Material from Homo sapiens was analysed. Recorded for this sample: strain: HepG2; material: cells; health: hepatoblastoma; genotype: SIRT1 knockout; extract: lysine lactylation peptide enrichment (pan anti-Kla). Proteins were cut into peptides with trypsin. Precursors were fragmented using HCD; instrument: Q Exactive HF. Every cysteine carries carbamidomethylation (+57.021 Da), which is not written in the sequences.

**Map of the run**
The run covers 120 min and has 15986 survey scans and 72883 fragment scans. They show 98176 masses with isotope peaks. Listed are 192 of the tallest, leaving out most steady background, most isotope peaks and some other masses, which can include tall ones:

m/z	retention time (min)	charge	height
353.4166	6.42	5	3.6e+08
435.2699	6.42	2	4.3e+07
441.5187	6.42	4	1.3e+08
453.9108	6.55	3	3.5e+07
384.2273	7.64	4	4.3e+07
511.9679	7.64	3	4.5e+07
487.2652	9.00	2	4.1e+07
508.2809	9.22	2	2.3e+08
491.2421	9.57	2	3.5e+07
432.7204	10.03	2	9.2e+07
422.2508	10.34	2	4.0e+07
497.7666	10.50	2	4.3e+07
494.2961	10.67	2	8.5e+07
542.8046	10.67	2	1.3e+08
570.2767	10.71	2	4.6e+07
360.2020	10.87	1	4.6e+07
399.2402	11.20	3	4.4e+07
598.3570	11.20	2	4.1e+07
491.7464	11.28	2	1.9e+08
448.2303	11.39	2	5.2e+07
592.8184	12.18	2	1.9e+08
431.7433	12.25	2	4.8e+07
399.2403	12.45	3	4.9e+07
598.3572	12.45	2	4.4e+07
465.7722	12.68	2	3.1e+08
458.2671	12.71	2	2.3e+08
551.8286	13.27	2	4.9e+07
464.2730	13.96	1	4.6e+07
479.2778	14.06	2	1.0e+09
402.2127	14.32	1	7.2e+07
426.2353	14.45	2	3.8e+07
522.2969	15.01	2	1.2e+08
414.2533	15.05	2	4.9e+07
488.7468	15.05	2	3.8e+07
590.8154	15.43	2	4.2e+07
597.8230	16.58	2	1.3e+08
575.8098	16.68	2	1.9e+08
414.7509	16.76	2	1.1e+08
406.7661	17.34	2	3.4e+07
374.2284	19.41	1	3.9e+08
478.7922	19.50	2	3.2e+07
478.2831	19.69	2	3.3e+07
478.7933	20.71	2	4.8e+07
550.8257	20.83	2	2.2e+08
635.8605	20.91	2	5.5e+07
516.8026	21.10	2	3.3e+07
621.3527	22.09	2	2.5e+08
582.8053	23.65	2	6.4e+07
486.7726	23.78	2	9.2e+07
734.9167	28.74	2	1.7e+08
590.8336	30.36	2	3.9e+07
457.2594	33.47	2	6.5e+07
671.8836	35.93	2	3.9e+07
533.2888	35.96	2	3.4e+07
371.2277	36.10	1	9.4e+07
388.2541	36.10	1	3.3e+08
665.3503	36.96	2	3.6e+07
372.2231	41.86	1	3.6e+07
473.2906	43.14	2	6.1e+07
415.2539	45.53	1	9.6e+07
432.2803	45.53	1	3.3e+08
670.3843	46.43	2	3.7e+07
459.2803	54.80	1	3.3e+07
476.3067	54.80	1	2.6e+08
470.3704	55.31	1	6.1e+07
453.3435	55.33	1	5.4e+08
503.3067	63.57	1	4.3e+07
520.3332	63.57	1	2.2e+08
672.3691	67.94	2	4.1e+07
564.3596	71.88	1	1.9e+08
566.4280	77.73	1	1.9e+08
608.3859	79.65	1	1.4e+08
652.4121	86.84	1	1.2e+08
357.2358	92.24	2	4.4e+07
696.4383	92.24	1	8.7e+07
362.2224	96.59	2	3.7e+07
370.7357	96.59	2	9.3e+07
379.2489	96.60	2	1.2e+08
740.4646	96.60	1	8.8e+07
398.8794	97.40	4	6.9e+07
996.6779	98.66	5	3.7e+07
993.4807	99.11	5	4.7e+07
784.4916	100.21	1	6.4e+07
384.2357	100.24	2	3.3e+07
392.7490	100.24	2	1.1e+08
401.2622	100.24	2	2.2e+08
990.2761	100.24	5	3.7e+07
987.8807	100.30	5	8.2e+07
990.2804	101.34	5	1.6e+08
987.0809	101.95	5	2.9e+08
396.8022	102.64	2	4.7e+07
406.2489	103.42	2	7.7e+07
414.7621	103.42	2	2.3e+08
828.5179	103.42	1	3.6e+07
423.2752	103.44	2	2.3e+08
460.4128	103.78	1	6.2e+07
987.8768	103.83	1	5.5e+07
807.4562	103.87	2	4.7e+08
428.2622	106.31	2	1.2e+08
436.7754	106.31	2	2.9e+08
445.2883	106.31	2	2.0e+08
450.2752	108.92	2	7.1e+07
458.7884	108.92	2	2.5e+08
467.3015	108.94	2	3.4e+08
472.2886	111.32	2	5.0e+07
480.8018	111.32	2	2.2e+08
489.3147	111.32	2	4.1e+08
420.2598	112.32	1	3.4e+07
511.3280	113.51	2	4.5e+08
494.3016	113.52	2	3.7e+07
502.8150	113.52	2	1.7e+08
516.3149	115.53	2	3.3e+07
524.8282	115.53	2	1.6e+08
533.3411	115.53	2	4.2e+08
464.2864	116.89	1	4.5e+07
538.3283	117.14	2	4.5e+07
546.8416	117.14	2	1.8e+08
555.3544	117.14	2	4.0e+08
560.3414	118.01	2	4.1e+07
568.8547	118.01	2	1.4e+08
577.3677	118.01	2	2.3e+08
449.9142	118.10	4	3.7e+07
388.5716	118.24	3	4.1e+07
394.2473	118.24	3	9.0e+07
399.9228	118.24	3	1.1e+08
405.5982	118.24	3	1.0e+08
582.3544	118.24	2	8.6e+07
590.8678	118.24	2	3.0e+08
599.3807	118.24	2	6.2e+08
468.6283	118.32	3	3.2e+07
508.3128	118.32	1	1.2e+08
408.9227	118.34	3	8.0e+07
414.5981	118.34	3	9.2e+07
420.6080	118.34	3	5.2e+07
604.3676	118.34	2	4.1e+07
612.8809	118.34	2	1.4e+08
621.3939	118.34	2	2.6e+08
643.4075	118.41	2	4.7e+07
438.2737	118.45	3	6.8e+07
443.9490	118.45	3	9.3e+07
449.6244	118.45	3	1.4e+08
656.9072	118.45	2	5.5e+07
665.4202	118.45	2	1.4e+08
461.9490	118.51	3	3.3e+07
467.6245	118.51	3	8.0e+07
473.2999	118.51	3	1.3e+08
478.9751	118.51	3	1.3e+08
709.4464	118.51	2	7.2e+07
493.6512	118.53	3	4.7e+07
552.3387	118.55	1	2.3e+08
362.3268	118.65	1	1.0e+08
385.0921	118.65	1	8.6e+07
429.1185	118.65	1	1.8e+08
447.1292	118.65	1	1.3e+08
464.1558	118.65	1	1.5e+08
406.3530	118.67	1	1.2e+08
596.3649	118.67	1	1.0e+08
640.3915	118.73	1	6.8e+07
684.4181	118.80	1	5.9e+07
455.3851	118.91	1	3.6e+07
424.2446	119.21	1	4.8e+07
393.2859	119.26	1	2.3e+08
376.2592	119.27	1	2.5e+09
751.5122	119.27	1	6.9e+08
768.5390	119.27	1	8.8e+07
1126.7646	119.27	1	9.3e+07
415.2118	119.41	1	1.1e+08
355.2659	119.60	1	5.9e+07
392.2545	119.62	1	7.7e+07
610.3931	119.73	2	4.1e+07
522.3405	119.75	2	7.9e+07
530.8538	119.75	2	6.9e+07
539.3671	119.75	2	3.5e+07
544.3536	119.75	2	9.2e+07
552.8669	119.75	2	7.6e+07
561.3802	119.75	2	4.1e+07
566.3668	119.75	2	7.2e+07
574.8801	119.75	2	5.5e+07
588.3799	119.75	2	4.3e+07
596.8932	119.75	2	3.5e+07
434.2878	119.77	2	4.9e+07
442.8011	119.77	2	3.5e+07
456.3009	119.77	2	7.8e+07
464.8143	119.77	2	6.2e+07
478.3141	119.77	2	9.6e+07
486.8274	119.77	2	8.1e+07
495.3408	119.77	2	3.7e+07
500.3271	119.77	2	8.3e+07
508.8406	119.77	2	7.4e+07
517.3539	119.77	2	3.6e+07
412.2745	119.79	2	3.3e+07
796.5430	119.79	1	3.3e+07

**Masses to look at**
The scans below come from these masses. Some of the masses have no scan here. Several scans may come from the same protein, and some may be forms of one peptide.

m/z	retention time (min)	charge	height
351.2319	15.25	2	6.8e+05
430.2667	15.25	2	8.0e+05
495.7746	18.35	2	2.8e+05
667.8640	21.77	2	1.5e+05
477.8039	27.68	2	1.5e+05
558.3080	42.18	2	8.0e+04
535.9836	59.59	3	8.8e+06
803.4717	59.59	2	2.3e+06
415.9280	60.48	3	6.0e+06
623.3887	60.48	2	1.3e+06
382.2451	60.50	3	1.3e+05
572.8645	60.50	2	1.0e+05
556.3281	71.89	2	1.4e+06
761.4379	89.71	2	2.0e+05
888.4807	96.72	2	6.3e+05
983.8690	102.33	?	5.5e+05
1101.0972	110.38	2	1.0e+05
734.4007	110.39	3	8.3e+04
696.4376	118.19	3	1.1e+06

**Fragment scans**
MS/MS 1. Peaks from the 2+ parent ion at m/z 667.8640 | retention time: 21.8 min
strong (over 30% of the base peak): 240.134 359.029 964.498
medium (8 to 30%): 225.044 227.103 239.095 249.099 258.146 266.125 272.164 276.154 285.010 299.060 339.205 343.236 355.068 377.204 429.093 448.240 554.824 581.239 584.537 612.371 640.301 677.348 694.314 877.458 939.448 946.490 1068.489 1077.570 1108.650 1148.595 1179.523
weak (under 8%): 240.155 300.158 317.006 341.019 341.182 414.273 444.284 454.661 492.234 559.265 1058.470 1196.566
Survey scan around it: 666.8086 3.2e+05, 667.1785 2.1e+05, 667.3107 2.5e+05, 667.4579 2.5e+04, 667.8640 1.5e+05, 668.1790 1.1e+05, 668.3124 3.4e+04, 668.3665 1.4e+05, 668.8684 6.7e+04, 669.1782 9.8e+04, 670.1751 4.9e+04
Matches:
- VSAISK(+72.02)TQTAEK (confidence 90%)
Source protein: Cytospin-A (SPECC1L, Q69YQ0)
Explained peaks:
  240.134 b3-H2O+
  258.146 b3+
  276.154 y2+
  448.240 y4+
  559.265 y5-NH3+
  677.348 y6+
  877.458 y7+
  946.490 y8-H2O+
  964.498 y8+
  1077.570 y9+
  1148.595 y10+

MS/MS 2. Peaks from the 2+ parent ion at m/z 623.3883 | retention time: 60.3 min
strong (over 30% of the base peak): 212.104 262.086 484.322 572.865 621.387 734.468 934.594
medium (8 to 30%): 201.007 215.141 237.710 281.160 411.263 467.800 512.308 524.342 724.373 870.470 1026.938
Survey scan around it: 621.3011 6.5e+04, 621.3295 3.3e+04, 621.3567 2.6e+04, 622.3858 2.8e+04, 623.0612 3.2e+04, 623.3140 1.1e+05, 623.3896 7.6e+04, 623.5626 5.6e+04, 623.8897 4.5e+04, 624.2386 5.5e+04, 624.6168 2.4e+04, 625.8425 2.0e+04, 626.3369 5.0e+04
Matches:
- TPLK(+72.02)IHPLVR (confidence 90%)
Source protein: Metastasis-associated protein MTA2 (MTA2, O94776)
Explained peaks:
  411.263 PLK(+72.02) internal
  467.800 y7++
  484.322 y4+
  512.308 b4+
  524.342 y8++
  572.865 y9++
  621.387 y5+
  734.468 y6+
  934.594 y7+

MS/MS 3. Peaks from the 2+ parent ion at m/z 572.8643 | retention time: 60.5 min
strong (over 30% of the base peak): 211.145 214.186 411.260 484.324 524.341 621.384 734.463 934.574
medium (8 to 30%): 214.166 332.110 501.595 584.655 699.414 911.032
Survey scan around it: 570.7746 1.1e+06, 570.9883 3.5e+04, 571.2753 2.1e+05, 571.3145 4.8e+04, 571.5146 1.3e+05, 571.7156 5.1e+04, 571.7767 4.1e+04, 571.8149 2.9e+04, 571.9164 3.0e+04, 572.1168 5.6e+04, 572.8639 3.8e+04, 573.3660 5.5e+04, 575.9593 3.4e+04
Relative to scan 2, the neutral mass is about 101.05 Da lighter. The two peak together, so the shorter may have broken off the longer in the ion source. Recurring here: that scan's y4+, y5+, y6+ and y7+. Shifted by that mass: that scan's b4+ to 411.260 (b3+ here).
Matches:
- PLK(+72.02)IHPLVR (confidence 90%)
Source protein: Metastasis-associated protein MTA2 (MTA2, O94776)
Explained peaks:
  211.145 b2+
  411.260 b3+
  484.324 y4+
  524.341 b4+
  621.384 y5+
  734.463 y6+
  934.574 y7+

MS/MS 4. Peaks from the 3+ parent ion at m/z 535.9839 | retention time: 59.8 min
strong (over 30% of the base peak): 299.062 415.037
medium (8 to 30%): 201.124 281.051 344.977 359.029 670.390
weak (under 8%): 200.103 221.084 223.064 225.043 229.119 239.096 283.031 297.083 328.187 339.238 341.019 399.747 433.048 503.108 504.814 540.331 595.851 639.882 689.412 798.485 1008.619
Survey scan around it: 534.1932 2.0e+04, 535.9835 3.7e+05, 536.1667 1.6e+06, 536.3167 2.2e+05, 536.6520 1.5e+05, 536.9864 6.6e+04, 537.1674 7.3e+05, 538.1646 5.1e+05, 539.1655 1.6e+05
Matches:
- DLVAQAPLKPK(+72.02)TPR (confidence 35%)
Source protein: Metastasis-associated protein MTA2 (MTA2, O94776), if the peptide is right
Explained peaks:
  201.124 a2+
  229.119 b2+
  328.187 b3+
  399.747 y6++
  504.814 y8++
  540.331 y9++
  595.851 y10-NH3++
  639.882 y11++
  670.390 y5+
  689.412 y12++
  798.485 y6+
  1008.619 y8+

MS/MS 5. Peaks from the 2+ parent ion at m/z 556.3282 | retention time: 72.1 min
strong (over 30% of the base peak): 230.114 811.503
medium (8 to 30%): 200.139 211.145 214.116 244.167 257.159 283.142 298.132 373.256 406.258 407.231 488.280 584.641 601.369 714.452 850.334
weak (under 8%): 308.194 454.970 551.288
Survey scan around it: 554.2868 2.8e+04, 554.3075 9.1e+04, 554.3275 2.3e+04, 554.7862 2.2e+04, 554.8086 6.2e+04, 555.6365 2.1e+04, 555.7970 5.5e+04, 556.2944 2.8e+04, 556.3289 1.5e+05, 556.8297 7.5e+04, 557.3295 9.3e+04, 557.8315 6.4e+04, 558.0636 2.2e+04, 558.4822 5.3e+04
Matches:
- TGAAPIIDVVR (confidence 99%)
Source protein: Large ribosomal subunit protein uL15 (RPL27A, P46776)
Explained peaks:
  211.145 PI internal
  230.114 b3+
  257.159 y2-NH3+
  283.142 b4-H2O+
  373.256 y3+
  406.258 y7++
  488.280 y4+
  601.369 y5+
  714.452 y6+
  811.503 y7+

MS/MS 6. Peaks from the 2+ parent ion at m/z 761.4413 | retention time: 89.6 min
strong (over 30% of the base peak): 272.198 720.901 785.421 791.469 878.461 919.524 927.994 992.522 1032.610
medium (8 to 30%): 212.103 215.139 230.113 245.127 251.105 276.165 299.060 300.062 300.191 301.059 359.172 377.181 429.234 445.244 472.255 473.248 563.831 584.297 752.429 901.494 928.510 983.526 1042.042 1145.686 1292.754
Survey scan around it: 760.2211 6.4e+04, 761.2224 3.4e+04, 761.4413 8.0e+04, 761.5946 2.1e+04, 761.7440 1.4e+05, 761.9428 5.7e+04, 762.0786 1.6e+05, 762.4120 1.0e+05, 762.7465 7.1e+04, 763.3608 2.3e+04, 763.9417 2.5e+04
Matches:
- QTFLLQTTK(+72.02)LTR (confidence 70%)
Source protein: Metastasis-associated protein MTA2 (MTA2, O94776), if the peptide is right
Explained peaks:
  212.103 b2-H2O+
  230.113 b2+
  276.165 y2+
  359.172 b3-H2O+
  377.181 b3+
  472.255 b4-H2O+
  752.429 prec-H2O++
  791.469 y6+
  919.524 y7+
  1032.610 y8+
  1145.686 y9+
  1292.754 y10+

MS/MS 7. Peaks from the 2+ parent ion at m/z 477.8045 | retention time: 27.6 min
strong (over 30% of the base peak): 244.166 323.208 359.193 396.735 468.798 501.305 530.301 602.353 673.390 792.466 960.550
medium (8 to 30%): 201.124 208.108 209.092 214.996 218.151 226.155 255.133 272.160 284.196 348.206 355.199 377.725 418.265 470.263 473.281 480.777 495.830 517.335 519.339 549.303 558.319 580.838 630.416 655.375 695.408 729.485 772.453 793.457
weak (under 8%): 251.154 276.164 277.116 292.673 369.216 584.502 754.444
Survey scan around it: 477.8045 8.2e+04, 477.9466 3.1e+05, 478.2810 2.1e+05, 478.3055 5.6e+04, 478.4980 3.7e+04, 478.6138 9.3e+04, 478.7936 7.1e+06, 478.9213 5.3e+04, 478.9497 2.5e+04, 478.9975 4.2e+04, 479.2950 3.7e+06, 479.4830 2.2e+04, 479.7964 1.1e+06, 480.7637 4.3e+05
Matches:
- QPVIVK(+72.02)AK (confidence 75%)
Source protein: Large ribosomal subunit protein uL15 (RPL27A, P46776), if the peptide is right
Explained peaks:
  201.124 y2-NH3+
  208.108 b2-H2O+
  209.092 b2-NH3+
  218.151 y2+
  418.265 y3+
  468.798 prec-H2O++
  517.335 y4+
  630.416 y5+
  729.485 y6+

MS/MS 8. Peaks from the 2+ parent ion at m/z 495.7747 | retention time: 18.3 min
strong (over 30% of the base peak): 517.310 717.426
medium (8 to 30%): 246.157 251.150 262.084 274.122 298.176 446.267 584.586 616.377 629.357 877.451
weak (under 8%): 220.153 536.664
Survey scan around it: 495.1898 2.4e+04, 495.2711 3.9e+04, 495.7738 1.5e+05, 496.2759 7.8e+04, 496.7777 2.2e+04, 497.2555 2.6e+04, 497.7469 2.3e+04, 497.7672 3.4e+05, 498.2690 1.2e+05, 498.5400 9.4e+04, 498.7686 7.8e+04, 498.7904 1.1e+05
Matches:
- LCTVAK(+72.02)AR (confidence 90%)
Source protein: NAD-dependent protein deacylase sirtuin-6 (SIRT6, Q8N6T7)
Explained peaks:
  246.157 y2+
  262.084 CT internal
  274.122 b2+
  446.267 y3+
  517.310 y4+
  616.377 y5+
  717.426 y6+
  877.451 y7+

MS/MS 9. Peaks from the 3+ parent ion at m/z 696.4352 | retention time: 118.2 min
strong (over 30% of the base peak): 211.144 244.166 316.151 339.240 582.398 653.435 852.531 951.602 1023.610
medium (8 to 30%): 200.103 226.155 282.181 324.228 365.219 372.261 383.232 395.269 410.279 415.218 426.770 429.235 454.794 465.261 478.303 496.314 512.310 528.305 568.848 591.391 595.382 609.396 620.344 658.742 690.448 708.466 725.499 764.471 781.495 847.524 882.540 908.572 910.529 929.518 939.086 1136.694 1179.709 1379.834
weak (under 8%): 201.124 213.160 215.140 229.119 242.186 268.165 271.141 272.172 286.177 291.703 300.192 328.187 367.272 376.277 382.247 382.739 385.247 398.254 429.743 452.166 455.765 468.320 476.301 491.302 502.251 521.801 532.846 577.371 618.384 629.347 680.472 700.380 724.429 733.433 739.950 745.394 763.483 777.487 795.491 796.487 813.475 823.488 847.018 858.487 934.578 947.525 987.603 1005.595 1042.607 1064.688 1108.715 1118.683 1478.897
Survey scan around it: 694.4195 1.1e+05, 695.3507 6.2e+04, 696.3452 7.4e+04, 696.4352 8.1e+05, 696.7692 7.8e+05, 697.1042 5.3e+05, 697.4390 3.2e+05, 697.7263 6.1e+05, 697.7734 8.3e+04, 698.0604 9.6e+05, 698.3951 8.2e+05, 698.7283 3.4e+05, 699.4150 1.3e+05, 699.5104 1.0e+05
Matches:
- LPLATIVK(+72.02)DLVAQAPLKPK (confidence 65%)
Source protein: Metastasis-associated protein MTA2 (MTA2, O94776), if the peptide is right
Explained peaks:
  200.103 AQ internal
  201.124 DL-CO internal
  211.144 b2+
  213.160 IV internal
  215.140 TI internal
  226.155 y2-H2O+
  229.119 DL internal
  242.186 LK internal
  244.166 y2+
  268.165 LAT-H2O internal
  271.141 AQA internal
  282.181 PLA internal
  286.177 LAT internal
  291.703 y5++
  300.192 VK(+72.02) internal
  316.151 K(+72.02)D internal
  324.228 b3+
  328.187 DLV internal
  339.240 PLK internal
  367.272 a4+
  372.261 y3+
  382.739 y7-NH3++
  383.232 PLAT internal
  385.247 ATIV internal
  395.269 b4+
  410.279 APLK internal
  415.218 VK(+72.02)D internal
  426.770 y8++
  429.235 K(+72.02)DL internal
  454.794 b8++
  468.320 y4-NH3+
  476.301 y9++
  478.303 b5-H2O+
  496.314 b5+
  512.310 b9++
  528.305 IVK(+72.02)D internal
  532.846 y10++
  568.848 b10++
  582.398 y5+
  591.391 b6-H2O+
  595.382 PLATIV internal
  609.396 b6+
  618.384 b11++
  653.435 y6+
  658.742 y18+++
  680.472 a7+
  690.448 b7-H2O+
  708.466 b7+
  739.950 y13++
  764.471 y7-NH3+
  781.495 y7+
  796.487 y14++
  847.018 y15++
  847.524 y15++ isotope
  852.531 y8+
  882.540 y16++
  908.572 b8+
  934.578 y9-NH3+
  939.086 y17++
  951.602 y9+
  987.603 y18++
  1005.595 b9-H2O+
  1023.610 b9+
  1064.688 y10+
  1118.683 b10-H2O+
  1136.694 b10+
  1179.709 y11+
  1379.834 y12+
  1478.897 y13+

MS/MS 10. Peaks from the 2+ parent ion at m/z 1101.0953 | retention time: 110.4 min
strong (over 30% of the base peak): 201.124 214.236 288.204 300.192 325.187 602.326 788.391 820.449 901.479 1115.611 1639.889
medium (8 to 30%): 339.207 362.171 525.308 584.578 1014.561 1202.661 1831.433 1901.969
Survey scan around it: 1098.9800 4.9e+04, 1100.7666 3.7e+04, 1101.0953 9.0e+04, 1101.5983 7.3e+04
Matches:
- SLVFDPVQK(+72.02)TLLADQGEIR (confidence 90%)
Source protein: Metastasis-associated protein MTA2 (MTA2, O94776)
Explained peaks:
  201.124 b2+
  288.204 y2+
  300.192 b3+
  325.187 PVQ internal
  362.171 VFD internal
  602.326 y5+
  788.391 y7+
  820.449 y14++
  901.479 y8+
  1014.561 y9+
  1115.611 y10+
  1639.889 y14+
  1901.969 y16+

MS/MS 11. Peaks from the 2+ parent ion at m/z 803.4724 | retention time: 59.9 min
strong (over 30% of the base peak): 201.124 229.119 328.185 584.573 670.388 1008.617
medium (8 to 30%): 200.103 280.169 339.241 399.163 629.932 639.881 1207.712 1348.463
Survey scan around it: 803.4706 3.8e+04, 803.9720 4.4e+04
Matches:
- DLVAQAPLKPK(+72.02)TPR (confidence 35%)
Source protein: Metastasis-associated protein MTA2 (MTA2, O94776), if the peptide is right
Explained peaks:
  200.103 AQ internal
  201.124 a2+
  229.119 b2+
  328.185 b3+
  339.241 PLK internal
  639.881 y11++
  670.388 y5+
  1008.617 y8+
  1207.712 y10+

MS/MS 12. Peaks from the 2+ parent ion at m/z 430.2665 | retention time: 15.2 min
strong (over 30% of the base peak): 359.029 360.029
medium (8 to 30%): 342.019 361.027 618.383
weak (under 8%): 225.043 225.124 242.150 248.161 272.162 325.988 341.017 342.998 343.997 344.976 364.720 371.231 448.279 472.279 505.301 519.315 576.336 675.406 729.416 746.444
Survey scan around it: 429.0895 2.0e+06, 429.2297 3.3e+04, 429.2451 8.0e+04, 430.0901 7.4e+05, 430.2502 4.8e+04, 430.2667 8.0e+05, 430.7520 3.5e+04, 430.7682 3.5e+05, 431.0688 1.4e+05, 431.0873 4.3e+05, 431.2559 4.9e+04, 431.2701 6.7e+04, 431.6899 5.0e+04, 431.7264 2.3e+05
Matches:
- IQVAK(+72.02)TK (confidence 45%)
- LQVAK(+72.02)TK (confidence 45%)
Source protein: Flotillin-1 (FLOT1, O75955) (or a close relative)
Explained peaks, assuming the first:
  225.124 b2-NH3+
  242.150 b2+
  248.161 y2+
  364.720 y6-H2O++
  448.279 y3+
  519.315 y4+
  618.383 y5+
  729.416 y6-NH3+
  746.444 y6+

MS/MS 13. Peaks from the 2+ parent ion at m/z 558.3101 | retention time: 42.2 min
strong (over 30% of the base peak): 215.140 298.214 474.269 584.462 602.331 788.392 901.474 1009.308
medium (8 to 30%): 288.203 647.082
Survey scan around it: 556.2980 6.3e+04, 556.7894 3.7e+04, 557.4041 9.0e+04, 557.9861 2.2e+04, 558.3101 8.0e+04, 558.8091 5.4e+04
Compared with scan 10, this peptide measures about 1085.57 Da lighter. Shared peaks include scan 10's y2+, y5+, y7+ and y8+.
Matches:
- TLLADQGEIR (confidence 99%)
Source protein: Metastasis-associated protein MTA2 (MTA2, O94776)
Explained peaks:
  215.140 b2+
  288.203 y2+
  298.214 LLA internal
  474.269 y4+
  602.331 y5+
  788.392 y7+
  901.474 y8+

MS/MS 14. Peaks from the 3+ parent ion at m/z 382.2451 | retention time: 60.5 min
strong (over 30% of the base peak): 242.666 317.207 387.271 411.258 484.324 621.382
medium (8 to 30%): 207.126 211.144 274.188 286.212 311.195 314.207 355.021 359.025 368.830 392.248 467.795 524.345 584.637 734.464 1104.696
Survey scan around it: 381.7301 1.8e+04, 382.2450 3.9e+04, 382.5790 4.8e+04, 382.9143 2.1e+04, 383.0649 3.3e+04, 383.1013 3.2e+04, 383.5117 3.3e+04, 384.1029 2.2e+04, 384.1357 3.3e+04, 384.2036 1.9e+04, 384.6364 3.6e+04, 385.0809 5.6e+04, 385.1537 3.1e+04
The same neutral mass as scan 3, in a different charge state and at about the same time. Recurring here: that scan's b2+, b3+, b4+, y4+, y5+ and y6+.
Matches:
- PLK(+72.02)IHPLVR (confidence 90%)
Source protein: Metastasis-associated protein MTA2 (MTA2, O94776)
Explained peaks:
  211.144 b2+
  242.666 y4++
  274.188 y2+
  286.212 LK(+72.02)-CO internal
  311.195 y5++
  314.207 LK(+72.02) internal
  387.271 y3+
  411.258 b3+
  467.795 y7++
  484.324 y4+
  524.345 b4+
  621.382 y5+
  734.464 y6+

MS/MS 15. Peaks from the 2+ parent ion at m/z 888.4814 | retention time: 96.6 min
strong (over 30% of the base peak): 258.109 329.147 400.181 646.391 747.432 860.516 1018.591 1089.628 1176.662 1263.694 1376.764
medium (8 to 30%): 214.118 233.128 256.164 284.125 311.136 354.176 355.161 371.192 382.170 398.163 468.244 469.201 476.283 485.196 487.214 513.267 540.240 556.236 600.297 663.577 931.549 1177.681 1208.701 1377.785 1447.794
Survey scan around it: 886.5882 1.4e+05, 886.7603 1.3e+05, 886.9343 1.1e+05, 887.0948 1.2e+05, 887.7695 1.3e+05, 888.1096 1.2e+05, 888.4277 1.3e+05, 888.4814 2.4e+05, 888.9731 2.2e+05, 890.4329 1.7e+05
Matches: unassigned

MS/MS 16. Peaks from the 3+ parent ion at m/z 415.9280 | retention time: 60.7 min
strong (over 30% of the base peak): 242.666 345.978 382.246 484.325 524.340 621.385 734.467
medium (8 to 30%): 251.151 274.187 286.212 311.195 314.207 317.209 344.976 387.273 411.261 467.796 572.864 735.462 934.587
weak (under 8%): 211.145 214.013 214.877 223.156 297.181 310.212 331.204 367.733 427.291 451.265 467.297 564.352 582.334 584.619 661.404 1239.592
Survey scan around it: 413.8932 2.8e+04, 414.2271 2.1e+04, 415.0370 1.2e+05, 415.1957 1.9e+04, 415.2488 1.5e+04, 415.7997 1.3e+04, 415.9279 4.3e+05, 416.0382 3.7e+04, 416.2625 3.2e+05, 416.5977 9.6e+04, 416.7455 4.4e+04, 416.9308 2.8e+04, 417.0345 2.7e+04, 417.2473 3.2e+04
Same neutral mass as scan 2, in a different charge state and at about the same time. Recurring here: that scan's y4+, y5+, y6+, y7+, y7++, y8++ and y9++.
Matches:
- TPLK(+72.02)IHPLVR (confidence 75%)
Source protein: Metastasis-associated protein MTA2 (MTA2, O94776), if the peptide is right
Explained peaks:
  211.145 PL internal
  223.156 IH-CO internal
  242.666 y4++
  251.151 IH internal
  274.187 y2+
  286.212 LK(+72.02)-CO internal
  310.212 PLV internal
  311.195 y5++
  314.207 LK(+72.02) internal
  367.733 y6++
  382.246 y9+++
  387.273 y3+
  411.261 PLK(+72.02) internal
  427.291 LK(+72.02)I internal
  451.265 K(+72.02)IH internal
  467.297 y4-NH3+
  467.796 y7++
  484.325 y4+
  524.340 y8++
  564.352 y9-NH3++
  572.864 y9++
  621.385 y5+
  661.404 PLK(+72.02)IH internal
  734.467 y6+
  934.587 y7+

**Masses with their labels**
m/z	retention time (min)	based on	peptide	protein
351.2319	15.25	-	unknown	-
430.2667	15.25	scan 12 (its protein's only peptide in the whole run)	IQVAK(+72.02)TK (I or L uncertain)	FLOT1 (or a close relative) (rests on one peptide)
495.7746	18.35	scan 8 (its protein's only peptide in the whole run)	LCTVAK(+72.02)AR	SIRT6 (rests on one peptide)
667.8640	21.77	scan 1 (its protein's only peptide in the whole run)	VSAISK(+72.02)TQTAEK	SPECC1L (rests on one peptide)
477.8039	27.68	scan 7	QPVIVK(+72.02)AK (uncertain)	RPL27A, if the peptide is right
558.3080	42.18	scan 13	TLLADQGEIR	MTA2
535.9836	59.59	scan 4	DLVAQAPLKPK(+72.02)TPR (only a guess)	MTA2, if the peptide is right
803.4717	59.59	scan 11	DLVAQAPLKPK(+72.02)TPR (only a guess)	MTA2, if the peptide is right
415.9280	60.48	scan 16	TPLK(+72.02)IHPLVR (uncertain)	MTA2, if the peptide is right
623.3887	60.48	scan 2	TPLK(+72.02)IHPLVR	MTA2
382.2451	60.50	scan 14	PLK(+72.02)IHPLVR	MTA2
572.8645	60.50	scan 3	PLK(+72.02)IHPLVR	MTA2
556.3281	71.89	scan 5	TGAAPIIDVVR	RPL27A
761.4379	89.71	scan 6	QTFLLQTTK(+72.02)LTR (uncertain)	MTA2, if the peptide is right
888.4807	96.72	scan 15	unknown	-
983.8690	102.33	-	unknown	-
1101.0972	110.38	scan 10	SLVFDPVQK(+72.02)TLLADQGEIR	MTA2
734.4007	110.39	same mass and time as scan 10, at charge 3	SLVFDPVQK(+72.02)TLLADQGEIR	MTA2
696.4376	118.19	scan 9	LPLATIVK(+72.02)DLVAQAPLKPK (uncertain)	MTA2, if the peptide is right

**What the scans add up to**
- Scans 2, 3, 10, 13 and 14: 4 peptides of Metastasis-associated protein MTA2 (MTA2, O94776). These scans cover residues 130-148 and 505-514 of its 668 residues. Scans 4, 6, 9, 11 and 16 may belong here too.